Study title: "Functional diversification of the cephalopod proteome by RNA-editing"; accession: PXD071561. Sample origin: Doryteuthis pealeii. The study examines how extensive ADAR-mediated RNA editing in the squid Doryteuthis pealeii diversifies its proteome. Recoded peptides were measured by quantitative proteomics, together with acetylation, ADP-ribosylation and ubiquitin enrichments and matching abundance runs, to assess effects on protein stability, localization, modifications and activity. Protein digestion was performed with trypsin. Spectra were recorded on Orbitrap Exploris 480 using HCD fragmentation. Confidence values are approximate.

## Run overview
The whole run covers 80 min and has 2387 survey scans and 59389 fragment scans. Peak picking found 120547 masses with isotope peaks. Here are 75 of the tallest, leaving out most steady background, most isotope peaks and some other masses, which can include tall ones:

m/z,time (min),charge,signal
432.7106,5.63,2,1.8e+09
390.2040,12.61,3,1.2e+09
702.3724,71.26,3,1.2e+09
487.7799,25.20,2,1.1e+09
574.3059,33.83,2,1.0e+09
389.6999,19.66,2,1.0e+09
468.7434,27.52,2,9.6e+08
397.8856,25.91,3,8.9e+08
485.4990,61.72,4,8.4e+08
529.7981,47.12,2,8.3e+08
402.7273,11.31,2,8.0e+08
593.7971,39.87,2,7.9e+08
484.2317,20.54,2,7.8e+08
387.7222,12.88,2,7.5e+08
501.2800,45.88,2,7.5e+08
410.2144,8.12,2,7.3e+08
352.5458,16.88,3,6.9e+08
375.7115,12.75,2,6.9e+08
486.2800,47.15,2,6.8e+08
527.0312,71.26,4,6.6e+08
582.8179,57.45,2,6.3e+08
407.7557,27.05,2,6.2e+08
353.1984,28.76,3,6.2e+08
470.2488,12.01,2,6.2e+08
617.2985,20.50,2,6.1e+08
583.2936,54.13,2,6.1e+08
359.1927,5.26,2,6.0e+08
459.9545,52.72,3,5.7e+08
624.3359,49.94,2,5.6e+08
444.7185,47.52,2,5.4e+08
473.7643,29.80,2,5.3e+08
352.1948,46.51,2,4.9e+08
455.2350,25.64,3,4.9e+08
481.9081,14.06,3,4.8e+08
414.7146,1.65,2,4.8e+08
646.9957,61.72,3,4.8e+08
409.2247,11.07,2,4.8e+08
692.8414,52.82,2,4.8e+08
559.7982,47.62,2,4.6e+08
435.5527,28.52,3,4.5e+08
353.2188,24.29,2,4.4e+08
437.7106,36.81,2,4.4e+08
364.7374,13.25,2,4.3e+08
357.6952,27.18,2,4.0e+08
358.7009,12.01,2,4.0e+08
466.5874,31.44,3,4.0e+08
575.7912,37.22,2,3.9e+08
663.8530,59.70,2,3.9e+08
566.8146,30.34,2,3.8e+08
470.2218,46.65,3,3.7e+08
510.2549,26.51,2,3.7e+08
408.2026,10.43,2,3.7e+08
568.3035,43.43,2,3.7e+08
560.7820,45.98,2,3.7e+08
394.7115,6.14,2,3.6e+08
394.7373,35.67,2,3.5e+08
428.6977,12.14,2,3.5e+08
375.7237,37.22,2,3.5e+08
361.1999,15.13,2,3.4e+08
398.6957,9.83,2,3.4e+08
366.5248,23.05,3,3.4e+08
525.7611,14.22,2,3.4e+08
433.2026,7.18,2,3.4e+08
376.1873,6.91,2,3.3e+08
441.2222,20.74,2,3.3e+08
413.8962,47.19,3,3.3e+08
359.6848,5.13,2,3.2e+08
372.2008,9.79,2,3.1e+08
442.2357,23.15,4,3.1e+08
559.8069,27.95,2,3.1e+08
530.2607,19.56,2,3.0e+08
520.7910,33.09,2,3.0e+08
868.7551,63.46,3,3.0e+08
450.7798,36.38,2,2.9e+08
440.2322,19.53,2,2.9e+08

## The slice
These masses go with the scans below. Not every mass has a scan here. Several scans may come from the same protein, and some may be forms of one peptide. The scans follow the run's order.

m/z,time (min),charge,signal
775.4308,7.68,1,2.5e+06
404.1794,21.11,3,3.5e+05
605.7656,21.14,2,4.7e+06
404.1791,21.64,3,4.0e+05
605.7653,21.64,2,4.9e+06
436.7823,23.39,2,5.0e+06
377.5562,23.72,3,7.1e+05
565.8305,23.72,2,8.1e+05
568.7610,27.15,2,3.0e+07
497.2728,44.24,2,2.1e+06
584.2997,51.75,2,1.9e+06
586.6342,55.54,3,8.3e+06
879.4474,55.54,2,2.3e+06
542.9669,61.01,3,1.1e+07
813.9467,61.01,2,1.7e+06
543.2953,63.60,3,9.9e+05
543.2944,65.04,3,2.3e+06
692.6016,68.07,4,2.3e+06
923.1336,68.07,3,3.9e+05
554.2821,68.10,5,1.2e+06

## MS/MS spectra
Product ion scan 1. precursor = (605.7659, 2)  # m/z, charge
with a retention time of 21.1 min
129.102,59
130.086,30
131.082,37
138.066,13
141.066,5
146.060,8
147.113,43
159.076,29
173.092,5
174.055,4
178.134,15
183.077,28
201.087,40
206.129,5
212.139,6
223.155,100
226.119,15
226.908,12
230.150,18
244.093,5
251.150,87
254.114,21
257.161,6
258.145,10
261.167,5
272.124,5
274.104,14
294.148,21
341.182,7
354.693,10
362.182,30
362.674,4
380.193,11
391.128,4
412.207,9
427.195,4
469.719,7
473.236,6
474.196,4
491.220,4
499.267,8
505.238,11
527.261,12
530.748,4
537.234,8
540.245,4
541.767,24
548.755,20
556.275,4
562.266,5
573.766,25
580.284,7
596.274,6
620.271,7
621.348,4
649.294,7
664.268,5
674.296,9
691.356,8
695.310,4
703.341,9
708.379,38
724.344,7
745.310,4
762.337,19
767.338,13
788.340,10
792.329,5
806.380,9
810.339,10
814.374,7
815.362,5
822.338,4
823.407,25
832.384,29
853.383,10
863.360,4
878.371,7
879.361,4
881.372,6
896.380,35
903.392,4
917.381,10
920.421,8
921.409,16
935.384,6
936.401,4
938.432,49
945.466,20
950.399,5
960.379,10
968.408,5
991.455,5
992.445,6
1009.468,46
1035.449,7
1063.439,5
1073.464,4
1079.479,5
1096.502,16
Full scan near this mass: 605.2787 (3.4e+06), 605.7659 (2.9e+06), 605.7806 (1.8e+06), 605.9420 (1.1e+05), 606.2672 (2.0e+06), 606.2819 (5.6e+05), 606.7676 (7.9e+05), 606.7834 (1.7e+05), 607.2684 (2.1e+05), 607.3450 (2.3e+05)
Peak annotations: 147.113 y1 +K, 294.148 y2 +M[Oxidation], 537.234 y4 +NE, 960.379 y7 +EFM[Oxidation], 1073.464 y8 +L, 251.150 b2 +HL, 380.193 b3 +E, 527.261 b4 +F, 674.296 b5 +M[Oxidation], 788.340 b6 +N, 917.381 b7 +E, 129.102 y1-H2O, 130.086 y1-NH3, 230.150 y2-CH4SO, 473.236 y4-CH4SO, 620.271 y5-CH4SO, 767.338 y6-CH4SO, 896.380 y7-CH4SO, 1009.468 y8-CH4SO, 362.182 b3-H2O, 724.344 b6-CH4SO, 853.383 b7-CH4SO, 223.155 a2, 499.267 a4, 573.766 p-CH4SO++, 391.128 internal M[Oxidation]NE
Leading candidate: HLEFM[Oxidation]NEM[Oxidation]K
Certainty: 0.99

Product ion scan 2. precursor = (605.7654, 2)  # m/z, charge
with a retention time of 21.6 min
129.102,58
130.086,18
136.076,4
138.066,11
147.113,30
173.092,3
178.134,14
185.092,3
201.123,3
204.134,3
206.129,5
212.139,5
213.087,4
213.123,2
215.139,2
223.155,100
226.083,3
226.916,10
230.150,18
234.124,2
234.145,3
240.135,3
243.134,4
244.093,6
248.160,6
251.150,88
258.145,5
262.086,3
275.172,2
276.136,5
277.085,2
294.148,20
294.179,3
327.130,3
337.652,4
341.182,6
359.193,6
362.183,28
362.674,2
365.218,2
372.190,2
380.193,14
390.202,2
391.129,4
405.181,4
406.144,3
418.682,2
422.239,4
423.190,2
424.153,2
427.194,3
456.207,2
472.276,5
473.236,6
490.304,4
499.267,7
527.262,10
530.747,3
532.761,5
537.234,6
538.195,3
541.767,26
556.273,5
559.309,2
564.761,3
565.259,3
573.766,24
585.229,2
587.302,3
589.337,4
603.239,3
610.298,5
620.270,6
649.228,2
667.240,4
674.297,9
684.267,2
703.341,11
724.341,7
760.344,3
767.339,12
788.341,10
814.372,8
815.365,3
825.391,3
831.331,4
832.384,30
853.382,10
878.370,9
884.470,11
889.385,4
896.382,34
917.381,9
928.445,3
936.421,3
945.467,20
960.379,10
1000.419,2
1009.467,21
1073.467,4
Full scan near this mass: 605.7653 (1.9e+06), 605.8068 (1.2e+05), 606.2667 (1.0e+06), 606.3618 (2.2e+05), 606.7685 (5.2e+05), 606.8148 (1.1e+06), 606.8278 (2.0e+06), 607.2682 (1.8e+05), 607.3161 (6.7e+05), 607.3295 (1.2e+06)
The same precursor as scan 1 and at about the same time. Shared peaks include that scan's b5, b6, b7, y1, y2, y4, y7 and y8.
Peak annotations: 147.113 y1 +K, 294.148 y2 +M[Oxidation], 423.190 y3 +E, 537.234 y4 +N, 684.267 y5 +M[Oxidation], 831.331 y6 +F, 960.379 y7 +E, 1073.467 y8 +L, 251.150 b2 +HL, 380.193 b3 +E, 527.262 b4 +F, 674.297 b5 +M[Oxidation], 337.652 b5++, 788.341 b6 +N, 917.381 b7 +E, 129.102 y1-H2O, 130.086 y1-NH3, 230.150 y2-CH4SO, 276.136 y2-H2O, 359.193 y3-CH4SO, 405.181 y3-H2O, 473.236 y4-CH4SO, 620.270 y5-CH4SO, 667.240 y5-NH3, 767.339 y6-CH4SO, 896.382 y7-CH4SO, 1009.467 y8-CH4SO, 362.183 b3-H2O, 610.298 b5-CH4SO, 724.341 b6-CH4SO, 853.382 b7-CH4SO, 1000.419 b8-CH4SO, 223.155 a2, 499.267 a4, 760.344 a6, 889.385 a7, 573.766 p-CH4SO++, 215.139 internal LE-CO, 226.083 internal NE-H2O, 243.134 internal LE, 244.093 internal NE, 262.086 internal M[Oxidation]N, 277.085 internal EM[Oxidation], 372.190 internal LEF-H2O, 390.202 internal LEF, 391.129 internal M[Oxidation]NE, 406.144 internal EFM[Oxidation]-H2O, 424.153 internal EFM[Oxidation], 538.195 internal EFM[Oxidation]N
Leading candidate: HLEFM[Oxidation]NEM[Oxidation]K
Certainty: 0.99

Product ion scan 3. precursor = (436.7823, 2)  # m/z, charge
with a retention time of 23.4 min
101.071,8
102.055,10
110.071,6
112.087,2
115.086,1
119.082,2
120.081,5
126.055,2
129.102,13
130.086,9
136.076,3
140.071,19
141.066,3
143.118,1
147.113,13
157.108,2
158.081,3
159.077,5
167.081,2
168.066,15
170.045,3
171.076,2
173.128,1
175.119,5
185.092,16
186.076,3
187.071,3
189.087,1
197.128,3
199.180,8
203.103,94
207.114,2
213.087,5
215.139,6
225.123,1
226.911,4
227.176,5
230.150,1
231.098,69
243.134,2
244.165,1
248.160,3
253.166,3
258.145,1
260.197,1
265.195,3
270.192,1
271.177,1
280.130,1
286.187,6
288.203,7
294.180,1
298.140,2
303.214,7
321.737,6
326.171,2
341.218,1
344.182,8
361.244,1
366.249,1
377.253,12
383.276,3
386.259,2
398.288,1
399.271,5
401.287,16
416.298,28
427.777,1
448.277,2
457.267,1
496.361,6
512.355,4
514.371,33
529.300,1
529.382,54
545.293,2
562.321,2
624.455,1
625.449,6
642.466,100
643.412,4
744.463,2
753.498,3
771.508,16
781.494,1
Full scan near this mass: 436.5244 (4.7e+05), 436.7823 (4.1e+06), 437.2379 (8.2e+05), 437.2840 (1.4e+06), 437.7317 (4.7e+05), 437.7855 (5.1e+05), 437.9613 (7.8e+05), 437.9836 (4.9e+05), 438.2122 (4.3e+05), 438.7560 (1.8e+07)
Peak annotations: 147.113 y1 +K, 303.214 y2 +R, 416.298 y3 +I, 529.382 y4 +L, 265.195 y4++, 642.466 y5 +L, 321.737 y5++, 771.508 y6 +E, 386.259 y6++, 231.098 b2 +TE, 344.182 b3 +L, 457.267 b4 +L, 129.102 y1-H2O, 130.086 y1-NH3, 286.187 y2-NH3, 398.288 y3-H2O, 399.271 y3-NH3, 512.355 y4-NH3, 753.498 y6-H2O, 377.253 y6-H2O++, 213.087 b2-H2O, 326.171 b3-H2O, 203.103 a2, 427.777 p-H2O++, 199.180 internal LL-CO, 215.139 internal EL-CO, 225.123 internal EL-H2O, 227.176 internal LL, 243.134 internal EL, 270.192 internal IR, 383.276 internal LIR, 496.361 internal LLIR, 102.055 E immonium, 112.087 R-NH3 immonium
Leading candidate: TELLIRK
Certainty: 0.99

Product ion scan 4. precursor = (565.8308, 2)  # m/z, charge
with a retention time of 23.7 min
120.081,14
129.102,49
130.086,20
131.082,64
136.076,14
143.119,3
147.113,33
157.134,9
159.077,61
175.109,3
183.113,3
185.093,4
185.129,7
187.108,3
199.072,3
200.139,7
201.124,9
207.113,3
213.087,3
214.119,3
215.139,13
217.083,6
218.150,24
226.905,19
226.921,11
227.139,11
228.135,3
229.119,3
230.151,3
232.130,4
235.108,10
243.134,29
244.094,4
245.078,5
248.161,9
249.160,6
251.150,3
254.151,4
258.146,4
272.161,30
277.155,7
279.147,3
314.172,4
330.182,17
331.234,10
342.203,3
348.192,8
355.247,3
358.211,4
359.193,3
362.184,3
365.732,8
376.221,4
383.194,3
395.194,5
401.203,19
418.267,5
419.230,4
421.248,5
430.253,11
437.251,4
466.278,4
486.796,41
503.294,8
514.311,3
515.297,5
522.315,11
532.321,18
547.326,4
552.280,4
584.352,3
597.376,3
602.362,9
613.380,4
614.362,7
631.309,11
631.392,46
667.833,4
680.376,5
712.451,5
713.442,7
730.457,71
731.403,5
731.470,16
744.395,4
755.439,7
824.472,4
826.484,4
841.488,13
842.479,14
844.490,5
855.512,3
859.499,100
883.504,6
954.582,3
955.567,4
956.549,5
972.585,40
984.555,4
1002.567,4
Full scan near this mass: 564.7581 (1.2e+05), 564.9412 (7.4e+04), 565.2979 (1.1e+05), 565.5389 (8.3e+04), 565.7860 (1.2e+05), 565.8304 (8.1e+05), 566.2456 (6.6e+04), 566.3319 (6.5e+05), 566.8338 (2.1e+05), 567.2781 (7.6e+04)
Peak annotations: 147.113 y1 +K, 248.161 y2 +T, 376.221 y3 +Q, 532.321 y4 +R, 631.392 y5 +V, 730.457 y6 +V, 365.732 y6++, 859.499 y7 +E, 430.253 y7++, 972.585 y8 +L, 486.796 y8++, 522.315 y9++ +A, 159.077 b2 +SA, 272.161 b3 +L, 401.203 b4 +E, 755.439 b7 +VVR, 883.504 b8 +Q, 984.555 b9 +T, 129.102 y1-H2O, 130.086 y1-NH3, 230.151 y2-H2O, 358.211 y3-H2O, 359.193 y3-NH3, 514.311 y4-H2O, 515.297 y4-NH3, 613.380 y5-H2O, 614.362 y5-NH3, 712.451 y6-H2O, 841.488 y7-H2O, 842.479 y7-NH3, 421.248 y7-H2O++, 954.582 y8-H2O, 955.567 y8-NH3, 254.151 b3-H2O, 383.194 b4-H2O, 131.082 a2, 956.549 a9, 157.134 internal AL-CO, 185.129 internal AL, 201.124 internal EV-CO, 215.139 internal LE-CO, 229.119 internal EV, 243.134 internal LE, 314.172 internal ALE, 342.203 internal LEV, 355.247 internal VVR
Leading candidate: SALEVVRQTK
Certainty: 0.99

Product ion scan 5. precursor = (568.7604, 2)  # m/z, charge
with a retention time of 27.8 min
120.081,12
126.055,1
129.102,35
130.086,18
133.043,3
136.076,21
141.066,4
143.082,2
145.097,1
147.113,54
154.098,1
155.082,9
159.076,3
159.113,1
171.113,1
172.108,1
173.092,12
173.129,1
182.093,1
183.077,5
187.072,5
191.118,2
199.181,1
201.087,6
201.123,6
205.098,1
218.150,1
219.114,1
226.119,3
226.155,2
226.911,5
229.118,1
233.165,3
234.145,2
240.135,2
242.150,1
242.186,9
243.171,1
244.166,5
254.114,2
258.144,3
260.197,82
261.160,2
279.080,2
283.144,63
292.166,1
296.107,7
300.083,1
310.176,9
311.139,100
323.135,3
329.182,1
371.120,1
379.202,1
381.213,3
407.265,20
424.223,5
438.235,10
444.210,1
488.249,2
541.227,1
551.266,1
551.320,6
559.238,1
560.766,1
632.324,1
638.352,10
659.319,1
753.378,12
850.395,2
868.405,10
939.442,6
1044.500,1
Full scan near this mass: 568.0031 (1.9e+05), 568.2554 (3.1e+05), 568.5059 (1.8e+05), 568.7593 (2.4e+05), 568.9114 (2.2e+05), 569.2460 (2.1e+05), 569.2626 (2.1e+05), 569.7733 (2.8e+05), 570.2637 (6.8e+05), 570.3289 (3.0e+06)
Peak annotations: no assignments
Leading candidate: unknown

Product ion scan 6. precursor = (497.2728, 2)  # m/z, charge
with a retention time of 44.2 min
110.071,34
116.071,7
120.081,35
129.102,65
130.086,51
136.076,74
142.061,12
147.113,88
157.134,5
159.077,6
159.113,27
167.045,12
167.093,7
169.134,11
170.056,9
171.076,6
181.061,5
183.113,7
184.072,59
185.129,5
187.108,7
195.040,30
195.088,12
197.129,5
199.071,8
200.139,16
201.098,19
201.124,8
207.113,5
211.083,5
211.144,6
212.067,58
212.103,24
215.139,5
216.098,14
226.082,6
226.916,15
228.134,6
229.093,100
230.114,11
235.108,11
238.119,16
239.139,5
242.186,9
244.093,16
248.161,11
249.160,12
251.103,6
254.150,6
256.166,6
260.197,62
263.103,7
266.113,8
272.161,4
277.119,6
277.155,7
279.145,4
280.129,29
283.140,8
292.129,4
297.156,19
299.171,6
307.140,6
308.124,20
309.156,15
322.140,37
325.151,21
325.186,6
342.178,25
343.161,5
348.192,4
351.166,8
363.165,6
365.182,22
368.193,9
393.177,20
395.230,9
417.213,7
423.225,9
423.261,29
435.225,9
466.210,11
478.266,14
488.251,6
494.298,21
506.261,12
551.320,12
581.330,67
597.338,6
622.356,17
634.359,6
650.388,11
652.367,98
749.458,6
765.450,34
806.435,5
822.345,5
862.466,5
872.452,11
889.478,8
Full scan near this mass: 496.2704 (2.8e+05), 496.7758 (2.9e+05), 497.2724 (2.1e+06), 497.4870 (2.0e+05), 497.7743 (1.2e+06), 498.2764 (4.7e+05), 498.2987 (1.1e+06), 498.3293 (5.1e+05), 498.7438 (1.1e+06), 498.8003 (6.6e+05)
Peak annotations: 147.113 y1 +K, 260.197 y2 +L, 423.261 y3 +Y, 494.298 y4 +A, 581.330 y5 +S, 652.367 y6 +A, 765.450 y7 +L, 229.093 b2 +NN, 342.178 b3 +L, 129.102 y1-H2O, 130.086 y1-NH3, 242.186 y2-H2O, 239.139 y4-NH3++, 634.359 y6-H2O, 862.466 y8-NH3, 211.083 b2-H2O, 212.067 b2-NH3, 325.151 b3-NH3, 201.098 a2, 157.134 internal LA-CO, 159.077 internal AS, 185.129 internal LA, 200.139 internal NL-CO, 207.113 internal AY-CO, 212.103 internal ASA-H2O, 228.134 internal NL, 230.114 internal ASA, 235.108 internal AY, 249.160 internal YL-CO, 254.150 internal LAS-H2O, 272.161 internal LAS, 277.155 internal YL, 299.171 internal NLA, 322.140 internal SAY, 348.192 internal AYL, 393.177 internal ASAY, 435.225 internal SAYL, 136.076 Y immonium
Leading candidate: NNLASAYLK
Certainty: 0.99

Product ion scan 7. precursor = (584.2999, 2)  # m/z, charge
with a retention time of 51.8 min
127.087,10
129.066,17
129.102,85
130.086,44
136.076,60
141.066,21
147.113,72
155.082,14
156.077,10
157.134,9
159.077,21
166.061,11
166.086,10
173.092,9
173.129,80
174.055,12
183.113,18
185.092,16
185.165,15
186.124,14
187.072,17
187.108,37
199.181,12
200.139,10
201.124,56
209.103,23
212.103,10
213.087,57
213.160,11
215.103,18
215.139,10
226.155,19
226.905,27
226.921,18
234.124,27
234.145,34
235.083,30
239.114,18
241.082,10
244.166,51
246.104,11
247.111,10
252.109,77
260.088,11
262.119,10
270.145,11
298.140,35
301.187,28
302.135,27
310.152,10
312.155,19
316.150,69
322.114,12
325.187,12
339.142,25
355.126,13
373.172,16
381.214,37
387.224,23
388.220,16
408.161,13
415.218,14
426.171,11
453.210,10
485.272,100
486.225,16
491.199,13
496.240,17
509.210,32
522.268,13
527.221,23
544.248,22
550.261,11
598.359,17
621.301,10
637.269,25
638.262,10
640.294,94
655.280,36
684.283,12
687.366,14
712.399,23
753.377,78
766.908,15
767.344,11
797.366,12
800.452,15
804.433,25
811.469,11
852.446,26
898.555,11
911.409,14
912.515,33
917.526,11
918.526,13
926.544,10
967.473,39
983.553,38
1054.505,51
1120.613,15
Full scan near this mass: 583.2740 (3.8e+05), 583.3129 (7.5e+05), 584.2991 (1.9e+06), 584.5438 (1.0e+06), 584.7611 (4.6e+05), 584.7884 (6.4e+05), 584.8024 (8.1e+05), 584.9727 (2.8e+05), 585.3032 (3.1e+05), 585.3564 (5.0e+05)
Peak annotations: 147.113 y1 +K, 234.145 y2 +S, 381.214 y3 +F, 496.240 y4 +D, 640.294 y6 +GS, 753.377 y7 +L, 852.446 y8 +V, 967.473 y9 +D, 1054.505 y10 +S, 201.124 b2 +IS, 316.150 b3 +D, 415.218 b4 +V, 129.102 y1-H2O, 130.086 y1-NH3, 183.113 b2-H2O, 298.140 b3-H2O, 173.129 a2, 387.224 a4, 260.088 internal GSD, 302.135 internal SDV, 373.172 internal LGSD
Leading candidate: ISDVLGSDFSK
Certainty: 0.99

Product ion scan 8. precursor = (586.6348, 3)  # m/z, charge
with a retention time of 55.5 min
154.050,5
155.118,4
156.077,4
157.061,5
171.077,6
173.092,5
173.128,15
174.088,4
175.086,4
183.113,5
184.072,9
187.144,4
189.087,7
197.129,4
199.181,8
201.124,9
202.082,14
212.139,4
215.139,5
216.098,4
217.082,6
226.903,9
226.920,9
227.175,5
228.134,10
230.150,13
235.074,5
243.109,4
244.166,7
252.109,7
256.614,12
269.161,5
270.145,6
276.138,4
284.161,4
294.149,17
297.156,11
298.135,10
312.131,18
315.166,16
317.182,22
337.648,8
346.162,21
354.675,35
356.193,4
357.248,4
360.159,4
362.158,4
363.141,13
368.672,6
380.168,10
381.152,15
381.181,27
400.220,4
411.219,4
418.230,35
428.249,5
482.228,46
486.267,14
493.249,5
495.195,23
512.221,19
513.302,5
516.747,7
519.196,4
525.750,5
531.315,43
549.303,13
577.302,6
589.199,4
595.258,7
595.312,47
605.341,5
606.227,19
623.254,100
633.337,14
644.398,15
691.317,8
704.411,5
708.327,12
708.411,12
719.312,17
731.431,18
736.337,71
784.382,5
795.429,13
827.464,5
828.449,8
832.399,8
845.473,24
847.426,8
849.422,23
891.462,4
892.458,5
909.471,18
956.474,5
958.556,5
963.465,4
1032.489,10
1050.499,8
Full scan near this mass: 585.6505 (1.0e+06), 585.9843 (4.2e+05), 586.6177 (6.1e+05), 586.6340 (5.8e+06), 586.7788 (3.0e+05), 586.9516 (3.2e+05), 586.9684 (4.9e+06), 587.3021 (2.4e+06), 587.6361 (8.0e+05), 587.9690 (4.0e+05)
Peak annotations: 294.149 y2 +M[Oxidation]K, 381.181 y3 +S, 482.228 y4 +T, 595.312 y5 +L, 795.429 y7 +SL, 909.471 y8 +N, 381.152 b3 +NEH, 495.195 b4 +N, 623.254 b5 +Q, 312.131 b5++, 736.337 b6 +I, 368.672 b6++, 849.422 b7 +L, 963.465 b8 +N, 1050.499 b9 +S, 525.750 b9++, 230.150 y2-CH4SO, 276.138 y2-H2O, 317.182 y3-CH4SO, 418.230 y4-CH4SO, 531.315 y5-CH4SO, 577.302 y5-H2O, 644.398 y6-CH4SO, 731.431 y7-CH4SO, 845.473 y8-CH4SO, 891.462 y8-H2O, 958.556 y9-CH4SO, 363.141 b3-H2O, 606.227 b5-NH3, 719.312 b6-NH3, 360.159 b6-NH3++, 832.399 b7-NH3, 1032.489 b9-H2O, 516.747 b9-H2O++, 216.098 a2, 595.258 a5, 171.077 internal TS-H2O, 173.128 internal SL-CO, 174.088 internal NS-CO, 183.113 internal SL-H2O, 184.072 internal NS-H2O, 187.144 internal LT-CO, 189.087 internal TS, 197.129 internal LT-H2O, 199.181 internal IL-CO, 201.124 internal SL, 202.082 internal NS, 215.139 internal LT, 227.175 internal IL, 228.134 internal LN, 235.074 internal SM[Oxidation], 243.109 internal NQ, 252.109 internal HN, 297.156 internal LNS-H2O, 315.166 internal LNS, 356.193 internal NQI, 380.168 internal HNQ, 428.249 internal ILNS, 493.249 internal HNQI
Leading candidate: NEHNQILNSLLTSM[Oxidation]K
Certainty: 0.99

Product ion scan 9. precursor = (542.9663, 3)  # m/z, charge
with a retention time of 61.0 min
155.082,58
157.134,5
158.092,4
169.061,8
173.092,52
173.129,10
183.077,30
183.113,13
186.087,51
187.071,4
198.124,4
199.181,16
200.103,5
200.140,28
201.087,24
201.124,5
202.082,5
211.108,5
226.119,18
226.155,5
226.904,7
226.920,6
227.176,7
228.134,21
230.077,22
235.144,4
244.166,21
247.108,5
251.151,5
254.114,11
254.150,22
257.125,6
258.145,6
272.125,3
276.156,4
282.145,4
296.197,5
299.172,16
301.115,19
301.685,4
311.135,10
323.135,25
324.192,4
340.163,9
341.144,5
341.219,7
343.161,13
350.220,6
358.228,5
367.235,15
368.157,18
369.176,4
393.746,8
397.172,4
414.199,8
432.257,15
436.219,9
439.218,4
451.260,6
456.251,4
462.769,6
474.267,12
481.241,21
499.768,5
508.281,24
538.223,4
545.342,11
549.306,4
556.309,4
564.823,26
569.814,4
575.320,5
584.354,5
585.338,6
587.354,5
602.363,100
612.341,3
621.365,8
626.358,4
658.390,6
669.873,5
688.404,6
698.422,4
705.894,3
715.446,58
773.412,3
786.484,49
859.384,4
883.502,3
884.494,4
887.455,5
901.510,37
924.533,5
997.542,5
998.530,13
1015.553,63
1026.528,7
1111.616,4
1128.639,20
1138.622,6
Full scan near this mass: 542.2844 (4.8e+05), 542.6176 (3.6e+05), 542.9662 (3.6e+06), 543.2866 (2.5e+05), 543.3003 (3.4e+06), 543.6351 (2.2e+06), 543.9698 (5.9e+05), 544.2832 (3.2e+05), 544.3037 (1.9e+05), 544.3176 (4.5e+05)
Peak annotations: 276.156 y2 +EK, 432.257 y3 +R, 545.342 y4 +I, 602.363 y5 +G, 301.685 y5++, 715.446 y6 +L, 358.228 y6++, 786.484 y7 +A, 393.746 y7++, 901.510 y8 +D, 451.260 y8++, 1015.553 y9 +N, 508.281 y9++, 1128.639 y10 +L, 564.823 y10++, 621.365 y11++ +L, 201.087 b2 +EA, 272.125 b3 +A, 612.341 b6 +NLL, 258.145 y2-H2O, 584.354 y5-H2O, 585.338 y5-NH3, 698.422 y6-NH3, 883.502 y8-H2O, 997.542 y9-H2O, 998.530 y9-NH3, 499.768 y9-NH3++, 1111.616 y10-NH3, 556.309 y10-NH3++, 669.873 y12-NH3++, 183.077 b2-H2O, 254.114 b3-H2O, 368.157 b4-H2O, 481.241 b5-H2O, 173.092 a2, 158.092 internal AN-CO, 186.087 internal AN, 187.071 internal DA, 199.181 internal LL-CO, 200.140 internal NL-CO, 202.082 internal ND-CO, 227.176 internal LL, 228.134 internal NL, 230.077 internal ND, 257.125 internal AAN, 299.172 internal ANL, 301.115 internal NDA, 341.219 internal NLL, 343.161 internal LND, 414.199 internal LNDA
Leading candidate: EAANLLNDALGIREK
Certainty: 0.99

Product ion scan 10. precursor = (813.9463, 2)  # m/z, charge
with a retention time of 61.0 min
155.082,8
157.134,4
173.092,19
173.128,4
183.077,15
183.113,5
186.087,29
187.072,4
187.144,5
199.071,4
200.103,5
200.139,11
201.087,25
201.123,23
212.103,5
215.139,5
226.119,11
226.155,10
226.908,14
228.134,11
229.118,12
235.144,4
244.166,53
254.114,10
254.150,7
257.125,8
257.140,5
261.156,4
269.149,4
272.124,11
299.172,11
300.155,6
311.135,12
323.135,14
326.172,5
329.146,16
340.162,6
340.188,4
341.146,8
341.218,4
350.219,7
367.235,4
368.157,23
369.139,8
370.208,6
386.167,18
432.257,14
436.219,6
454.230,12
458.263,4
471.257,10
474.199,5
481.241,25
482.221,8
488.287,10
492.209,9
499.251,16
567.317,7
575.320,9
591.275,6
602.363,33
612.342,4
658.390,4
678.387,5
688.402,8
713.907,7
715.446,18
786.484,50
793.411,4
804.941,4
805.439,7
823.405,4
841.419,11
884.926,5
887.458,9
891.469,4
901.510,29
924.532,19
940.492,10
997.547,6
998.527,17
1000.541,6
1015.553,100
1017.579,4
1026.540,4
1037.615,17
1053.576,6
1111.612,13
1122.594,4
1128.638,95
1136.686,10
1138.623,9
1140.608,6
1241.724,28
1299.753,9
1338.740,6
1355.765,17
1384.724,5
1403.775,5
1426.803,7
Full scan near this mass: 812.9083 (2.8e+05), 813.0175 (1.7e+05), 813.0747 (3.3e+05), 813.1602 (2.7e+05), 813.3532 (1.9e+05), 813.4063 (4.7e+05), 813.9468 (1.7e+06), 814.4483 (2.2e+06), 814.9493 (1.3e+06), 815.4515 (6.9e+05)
The same neutral mass as scan 9, at another charge and at about the same time. Shared peaks include scan 9's b3, y3, y5, y6, y7, y8, y9 and y10.
Peak annotations: 432.257 y3 +REK, 602.363 y5 +GI, 715.446 y6 +L, 786.484 y7 +A, 901.510 y8 +D, 1015.553 y9 +N, 1128.638 y10 +L, 1241.724 y11 +L, 1355.765 y12 +N, 678.387 y12++, 1426.803 y13 +A, 713.907 y13++, 201.087 b2 +EA, 272.124 b3 +A, 386.167 b4 +N, 499.251 b5 +L, 997.547 y9-H2O, 998.527 y9-NH3, 1111.612 y10-NH3, 1338.740 y12-NH3, 183.077 b2-H2O, 254.114 b3-H2O, 368.157 b4-H2O, 369.139 b4-NH3, 481.241 b5-H2O, 482.221 b5-NH3, 173.092 a2, 471.257 a5, 804.941 p-H2O++, 805.439 p-NH3++, 186.087 internal AN, 187.072 internal DA, 200.139 internal NL-CO, 228.134 internal NL, 257.125 internal AAN, 299.172 internal ANL, 300.155 internal DAL, 341.218 internal NLL, 370.208 internal AANL
Leading candidate: EAANLLNDALGIREK
Certainty: 0.99

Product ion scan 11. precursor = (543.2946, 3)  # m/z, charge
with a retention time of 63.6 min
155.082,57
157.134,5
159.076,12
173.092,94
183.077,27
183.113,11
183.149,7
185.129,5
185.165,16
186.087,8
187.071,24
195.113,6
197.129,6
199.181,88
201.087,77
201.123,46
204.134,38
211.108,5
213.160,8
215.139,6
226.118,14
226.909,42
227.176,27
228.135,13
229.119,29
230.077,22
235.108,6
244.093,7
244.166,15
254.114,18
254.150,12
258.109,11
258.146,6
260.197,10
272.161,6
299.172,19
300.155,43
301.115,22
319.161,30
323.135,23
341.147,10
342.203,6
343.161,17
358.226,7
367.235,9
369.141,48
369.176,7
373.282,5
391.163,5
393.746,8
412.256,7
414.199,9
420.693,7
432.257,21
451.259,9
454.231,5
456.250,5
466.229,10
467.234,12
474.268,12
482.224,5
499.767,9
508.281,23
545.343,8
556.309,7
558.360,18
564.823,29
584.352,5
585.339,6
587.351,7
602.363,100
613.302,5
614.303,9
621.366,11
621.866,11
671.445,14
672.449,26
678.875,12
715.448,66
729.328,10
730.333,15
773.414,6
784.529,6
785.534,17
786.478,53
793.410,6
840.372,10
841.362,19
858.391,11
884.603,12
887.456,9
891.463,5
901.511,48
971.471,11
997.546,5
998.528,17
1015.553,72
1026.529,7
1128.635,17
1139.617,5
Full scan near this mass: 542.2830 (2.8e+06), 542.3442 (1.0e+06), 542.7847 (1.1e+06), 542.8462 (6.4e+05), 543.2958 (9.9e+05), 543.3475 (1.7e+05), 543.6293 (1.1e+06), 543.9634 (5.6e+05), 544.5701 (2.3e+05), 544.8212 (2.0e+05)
Compared with scan 10, this peptide measures about 0.98 Da heavier. The peaks in common include that scan's b2, y3, y5, y6, y7, y8, y9 and y10. Moved by the same mass, divided by the ion's charge: scan 10's y12++ to 678.875.
Peak annotations: 432.257 y3 +REK, 545.343 y4 +I, 602.363 y5 +G, 715.448 y6 +L, 358.226 y6++, 786.478 y7 +A, 393.746 y7++, 901.511 y8 +D, 451.259 y8++, 1015.553 y9 +N, 508.281 y9++, 1128.635 y10 +L, 564.823 y10++, 621.366 y11++ +L, 678.875 y12++ +N[Deamidated], 201.087 b2 +EA, 258.146 y2-H2O, 584.352 y5-H2O, 585.339 y5-NH3, 997.546 y9-H2O, 998.528 y9-NH3, 499.767 y9-NH3++, 556.309 y10-NH3++, 183.077 b2-H2O, 254.114 b3-H2O, 369.141 b4-H2O, 482.224 b5-H2O, 173.092 a2, 157.134 internal AL-CO, 159.076 internal AN[Deamidated]-CO, 185.129 internal AL, 187.071 internal AN[Deamidated], 199.181 internal LL-CO, 201.123 internal N[Deamidated]L-CO, 227.176 internal LL, 228.135 internal LN, 229.119 internal N[Deamidated]L, 230.077 internal ND, 258.109 internal AAN[Deamidated], 300.155 internal AN[Deamidated]L, 301.115 internal NDA, 342.203 internal N[Deamidated]LL, 343.161 internal LND, 414.199 internal LNDA, 621.866 y11++ M+1
Leading candidate: EAAN[Deamidated]LLNDALGIREK
Certainty: 0.90

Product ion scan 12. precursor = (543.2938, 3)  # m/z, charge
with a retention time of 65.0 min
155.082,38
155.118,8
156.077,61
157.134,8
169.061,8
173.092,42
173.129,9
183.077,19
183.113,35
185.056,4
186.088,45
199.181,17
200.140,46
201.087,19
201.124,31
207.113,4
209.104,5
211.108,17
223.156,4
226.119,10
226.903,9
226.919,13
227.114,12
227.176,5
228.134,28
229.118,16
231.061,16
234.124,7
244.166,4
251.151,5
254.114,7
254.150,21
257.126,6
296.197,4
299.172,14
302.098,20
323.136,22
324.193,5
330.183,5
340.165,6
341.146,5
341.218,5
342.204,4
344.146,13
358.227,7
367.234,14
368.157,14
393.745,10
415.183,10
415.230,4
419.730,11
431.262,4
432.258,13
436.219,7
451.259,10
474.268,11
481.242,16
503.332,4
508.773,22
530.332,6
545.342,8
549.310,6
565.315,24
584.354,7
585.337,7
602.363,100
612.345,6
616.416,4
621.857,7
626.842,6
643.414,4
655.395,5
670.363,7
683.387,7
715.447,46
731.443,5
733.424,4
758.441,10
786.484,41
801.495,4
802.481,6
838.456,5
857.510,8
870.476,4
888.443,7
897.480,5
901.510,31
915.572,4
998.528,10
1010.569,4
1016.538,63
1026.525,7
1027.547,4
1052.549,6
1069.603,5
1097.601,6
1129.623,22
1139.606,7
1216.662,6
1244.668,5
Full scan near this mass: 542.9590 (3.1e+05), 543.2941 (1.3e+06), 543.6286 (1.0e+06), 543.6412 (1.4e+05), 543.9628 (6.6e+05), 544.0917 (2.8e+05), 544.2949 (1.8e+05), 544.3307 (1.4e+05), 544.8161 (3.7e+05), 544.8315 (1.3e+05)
The same precursor as scan 11. A modification may sit on another residue here, which would move the fragments between the two sites. Shared peaks include scan 11's y4, y5, y6, y6++, y7, y7++, y8 and y8++.
Peak annotations: 432.258 y3 +REK, 545.342 y4 +I, 602.363 y5 +G, 715.447 y6 +L, 358.227 y6++, 786.484 y7 +A, 393.745 y7++, 901.510 y8 +D, 451.259 y8++, 1016.538 y9 +N[Deamidated], 508.773 y9++, 1129.623 y10 +L, 565.315 y10++, 621.857 y11++ +L, 201.087 b2 +EA, 415.230 y3-NH3, 584.354 y5-H2O, 585.337 y5-NH3, 998.528 y9-H2O, 670.363 y12-NH3++, 183.077 b2-H2O, 254.114 b3-H2O, 368.157 b4-H2O, 481.242 b5-H2O, 173.092 a2, 186.088 internal AN, 199.181 internal LL-CO, 200.140 internal NL-CO, 201.124 internal LN[Deamidated]-CO, 227.176 internal LL, 228.134 internal NL, 229.118 internal LN[Deamidated], 231.061 internal N[Deamidated]D, 257.126 internal AAN, 299.172 internal ANL, 302.098 internal N[Deamidated]DA, 341.218 internal NLL, 342.204 internal LLN[Deamidated], 344.146 internal LN[Deamidated]D, 415.183 internal LN[Deamidated]DA
Leading candidate: EAANLLN[Deamidated]DALGIREK
Certainty: 0.99

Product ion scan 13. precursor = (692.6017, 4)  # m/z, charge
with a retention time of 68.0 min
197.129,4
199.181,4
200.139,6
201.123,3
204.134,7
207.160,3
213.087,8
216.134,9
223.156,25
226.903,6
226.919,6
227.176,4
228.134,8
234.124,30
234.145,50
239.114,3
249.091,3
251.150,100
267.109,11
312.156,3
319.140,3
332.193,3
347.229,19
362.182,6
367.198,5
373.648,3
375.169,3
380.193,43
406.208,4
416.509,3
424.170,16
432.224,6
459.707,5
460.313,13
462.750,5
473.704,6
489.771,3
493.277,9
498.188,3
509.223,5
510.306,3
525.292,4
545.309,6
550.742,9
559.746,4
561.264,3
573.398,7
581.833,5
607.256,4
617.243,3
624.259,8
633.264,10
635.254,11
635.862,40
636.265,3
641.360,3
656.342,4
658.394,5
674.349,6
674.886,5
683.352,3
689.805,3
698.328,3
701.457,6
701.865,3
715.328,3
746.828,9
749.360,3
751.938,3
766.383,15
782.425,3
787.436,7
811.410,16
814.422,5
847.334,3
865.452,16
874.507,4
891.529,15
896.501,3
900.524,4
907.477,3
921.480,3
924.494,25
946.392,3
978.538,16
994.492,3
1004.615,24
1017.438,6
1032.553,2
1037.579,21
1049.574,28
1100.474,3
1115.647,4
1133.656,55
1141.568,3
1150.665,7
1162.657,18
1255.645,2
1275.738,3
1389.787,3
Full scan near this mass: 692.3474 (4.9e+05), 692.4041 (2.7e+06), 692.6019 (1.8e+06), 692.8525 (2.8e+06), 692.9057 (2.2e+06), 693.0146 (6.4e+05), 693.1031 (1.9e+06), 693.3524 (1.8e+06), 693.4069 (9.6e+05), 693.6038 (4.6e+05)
Peak annotations: 204.134 y2 +GK, 332.193 y3 +Q, 766.383 y6 +YRD, 865.452 y7 +V, 978.538 y8 +L, 489.771 y8++, 1049.574 y9 +A, 525.292 y9++, 1162.657 y10 +L, 581.833 y10++, 1275.738 y11 +I, 1389.787 y12 +N, 751.938 y13++ +L, 635.254 b6, 847.334 b8 +PD, 424.170 b8++, 473.704 b9++ +V, 1017.438 b10 +A, 509.223 b10++, 559.746 b11++ +T, 633.264 b12++ +M[Oxidation], 689.805 b13++ +L, 746.828 b14++ +N, 749.360 y6-NH3, 1032.553 y9-NH3, 617.243 b6-H2O, 1100.474 b11-H2O, 550.742 b11-H2O++, 624.259 b12-H2O++, 607.256 a6, 312.156 internal PDV, 375.169 internal M[Oxidation]LN
Leading candidate: TSGHDHPDVATM[Oxidation]LNILALVYRDQGK
Certainty: 0.99

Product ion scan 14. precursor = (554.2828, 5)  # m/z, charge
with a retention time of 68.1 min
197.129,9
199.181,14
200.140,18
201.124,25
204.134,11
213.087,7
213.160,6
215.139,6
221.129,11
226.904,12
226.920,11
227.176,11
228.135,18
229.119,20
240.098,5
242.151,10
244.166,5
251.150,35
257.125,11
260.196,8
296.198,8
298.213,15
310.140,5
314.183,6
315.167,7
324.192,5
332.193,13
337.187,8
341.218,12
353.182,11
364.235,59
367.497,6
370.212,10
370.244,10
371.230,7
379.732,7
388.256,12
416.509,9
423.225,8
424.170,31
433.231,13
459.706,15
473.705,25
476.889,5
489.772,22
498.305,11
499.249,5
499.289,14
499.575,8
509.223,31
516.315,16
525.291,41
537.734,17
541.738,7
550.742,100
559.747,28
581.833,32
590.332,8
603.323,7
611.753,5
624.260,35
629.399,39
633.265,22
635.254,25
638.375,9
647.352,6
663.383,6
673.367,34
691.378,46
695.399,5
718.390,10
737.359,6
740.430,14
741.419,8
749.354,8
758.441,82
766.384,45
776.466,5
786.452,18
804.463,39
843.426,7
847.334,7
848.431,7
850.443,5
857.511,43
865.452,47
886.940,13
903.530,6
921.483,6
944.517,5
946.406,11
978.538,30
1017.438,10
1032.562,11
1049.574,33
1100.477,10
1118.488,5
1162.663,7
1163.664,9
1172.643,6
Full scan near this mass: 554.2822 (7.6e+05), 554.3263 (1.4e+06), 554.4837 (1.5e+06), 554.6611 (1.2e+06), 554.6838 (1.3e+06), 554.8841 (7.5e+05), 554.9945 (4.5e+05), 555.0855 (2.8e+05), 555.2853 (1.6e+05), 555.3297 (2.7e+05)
The same neutral mass as scan 13, at another charge and at about the same time. Recurring here: scan 13's y6, y7, y8, y8++, y9, y9++, y10 and y10++.
Peak annotations: 204.134 y2 +GK, 332.193 y3 +Q, 603.323 y5 +RD, 766.384 y6 +Y, 865.452 y7 +V, 433.231 y7++, 978.538 y8 +L, 489.772 y8++, 1049.574 y9 +A, 525.291 y9++, 1162.663 y10 +L, 581.833 y10++, 638.375 y11++ +I, 695.399 y12++ +N, 635.254 b6, 847.334 b8 +PD, 424.170 b8++, 946.406 b9 +V, 473.705 b9++, 1017.438 b10 +A, 509.223 b10++, 1118.488 b11 +T, 559.747 b11++, 633.265 b12++ +M[Oxidation], 314.183 y3-H2O, 315.167 y3-NH3, 749.354 y6-NH3, 848.431 y7-NH3, 1100.477 b11-H2O, 550.742 b11-H2O++, 624.260 b12-H2O++, 199.181 internal IL-CO, 200.140 internal LN-CO, 213.087 internal PD, 213.160 internal LV, 227.176 internal IL, 228.135 internal LN, 298.213 internal ILA, 341.218 internal LNI, 1163.664 y10 M+1
Leading candidate: TSGHDHPDVATM[Oxidation]LNILALVYRDQGK
Certainty: 0.99

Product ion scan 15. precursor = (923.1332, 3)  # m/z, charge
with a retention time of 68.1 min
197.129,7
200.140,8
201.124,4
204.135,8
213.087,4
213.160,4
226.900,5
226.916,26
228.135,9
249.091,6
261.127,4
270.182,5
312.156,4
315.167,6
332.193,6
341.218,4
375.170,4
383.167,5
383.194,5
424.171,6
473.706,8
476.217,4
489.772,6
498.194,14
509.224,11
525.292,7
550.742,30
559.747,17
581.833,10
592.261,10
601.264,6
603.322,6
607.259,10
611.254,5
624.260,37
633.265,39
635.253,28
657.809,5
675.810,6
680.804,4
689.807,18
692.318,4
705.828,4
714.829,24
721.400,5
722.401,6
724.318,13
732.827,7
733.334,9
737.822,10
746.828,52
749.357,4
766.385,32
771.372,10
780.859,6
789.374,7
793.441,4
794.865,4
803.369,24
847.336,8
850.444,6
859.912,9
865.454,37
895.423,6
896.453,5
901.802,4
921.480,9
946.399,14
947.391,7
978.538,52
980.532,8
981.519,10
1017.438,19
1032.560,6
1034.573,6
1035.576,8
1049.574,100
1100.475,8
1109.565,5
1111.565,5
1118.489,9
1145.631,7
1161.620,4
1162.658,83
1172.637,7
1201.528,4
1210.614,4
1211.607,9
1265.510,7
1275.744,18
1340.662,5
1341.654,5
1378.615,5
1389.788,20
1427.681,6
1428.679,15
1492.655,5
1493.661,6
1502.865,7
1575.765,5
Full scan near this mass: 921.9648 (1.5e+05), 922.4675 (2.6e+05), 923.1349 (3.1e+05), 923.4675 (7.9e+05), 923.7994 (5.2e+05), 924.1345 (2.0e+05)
Same neutral mass as scan 13, at another charge and at about the same time. Shared peaks include that scan's y8, y8++, y9, y9++, y10, y10++, y11 and y12.
Peak annotations: 204.135 y2 +GK, 332.193 y3 +Q, 603.322 y5 +RD, 766.385 y6 +Y, 865.454 y7 +V, 978.538 y8 +L, 489.772 y8++, 1049.574 y9 +A, 525.292 y9++, 1162.658 y10 +L, 581.833 y10++, 1275.744 y11 +I, 1389.788 y12 +N, 1502.865 y13 +L, 383.167 b4, 498.194 b5 +D, 635.253 b6 +H, 847.336 b8 +PD, 424.171 b8++, 946.399 b9 +V, 473.706 b9++, 1017.438 b10 +A, 509.224 b10++, 1118.489 b11 +T, 559.747 b11++, 633.265 b12++ +M[Oxidation], 1378.615 b13 +L, 689.807 b13++, 1492.655 b14 +N, 746.828 b14++, 803.369 b15++ +I, 859.912 b16++ +L, 895.423 b17++ +A, 315.167 y3-NH3, 749.357 y6-NH3, 1145.631 y10-NH3, 1100.475 b11-H2O, 550.742 b11-H2O++, 1201.528 b12-CH4SO, 624.260 b12-H2O++, 680.804 b13-H2O++, 737.822 b14-H2O++, 794.865 b15-NH3++, 607.259 a6, 901.802 p-CH4SO+++, 200.140 internal LN-CO, 213.087 internal PD, 213.160 internal LV, 228.135 internal LN, 249.091 internal TM[Oxidation], 261.127 internal M[Oxidation]L, 312.156 internal PDV, 341.218 internal LNI, 375.170 internal M[Oxidation]LN, 383.194 internal PDVA, 476.217 internal TM[Oxidation]LN, 1493.661 b14 M+1
Leading candidate: TSGHDHPDVATM[Oxidation]LNILALVYRDQGK
Certainty: 0.99

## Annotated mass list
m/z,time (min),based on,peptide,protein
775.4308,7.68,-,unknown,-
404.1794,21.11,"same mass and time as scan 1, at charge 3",HLEFM[Oxidation]NEM[Oxidation]K,Kinesin light chain (P46825)
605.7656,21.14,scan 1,HLEFM[Oxidation]NEM[Oxidation]K,Kinesin light chain (P46825)
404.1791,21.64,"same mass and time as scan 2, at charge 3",HLEFM[Oxidation]NEM[Oxidation]K,Kinesin light chain (P46825)
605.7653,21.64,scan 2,HLEFM[Oxidation]NEM[Oxidation]K,Kinesin light chain (P46825)
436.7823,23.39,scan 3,TELLIRK,-
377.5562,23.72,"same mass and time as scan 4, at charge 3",SALEVVRQTK,Kinesin light chain (P46825)
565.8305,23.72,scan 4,SALEVVRQTK,Kinesin light chain (P46825)
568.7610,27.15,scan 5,unknown,-
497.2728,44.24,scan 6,NNLASAYLK,Kinesin light chain (P46825)
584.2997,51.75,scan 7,ISDVLGSDFSK,Kinesin light chain (P46825)
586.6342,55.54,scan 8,NEHNQILNSLLTSM[Oxidation]K,Kinesin light chain (P46825)
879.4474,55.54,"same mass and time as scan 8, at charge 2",NEHNQILNSLLTSM[Oxidation]K,Kinesin light chain (P46825)
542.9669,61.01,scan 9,EAANLLNDALGIREK,Kinesin light chain (P46825)
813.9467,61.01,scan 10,EAANLLNDALGIREK,Kinesin light chain (P46825)
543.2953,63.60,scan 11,EAAN[Deamidated]LLNDALGIREK,Kinesin light chain (P46825)
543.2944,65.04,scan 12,EAANLLN[Deamidated]DALGIREK,Kinesin light chain (P46825)
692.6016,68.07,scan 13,TSGHDHPDVATM[Oxidation]LNILALVYRDQGK,Kinesin light chain (P46825)
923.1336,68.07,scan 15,TSGHDHPDVATM[Oxidation]LNILALVYRDQGK,Kinesin light chain (P46825)
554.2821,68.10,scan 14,TSGHDHPDVATM[Oxidation]LNILALVYRDQGK,Kinesin light chain (P46825)

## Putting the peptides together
- Scans 1, 2, 4, 6, 7, 8, 9, 10, 11, 12, 13, 14 and 15: 7 peptides of Kinesin light chain (P46825, Doryteuthis pealeii). These scans cover residues 45-59, 153-161, 253-277, 280-294, 392-400 and 503-523 of its 571 residues.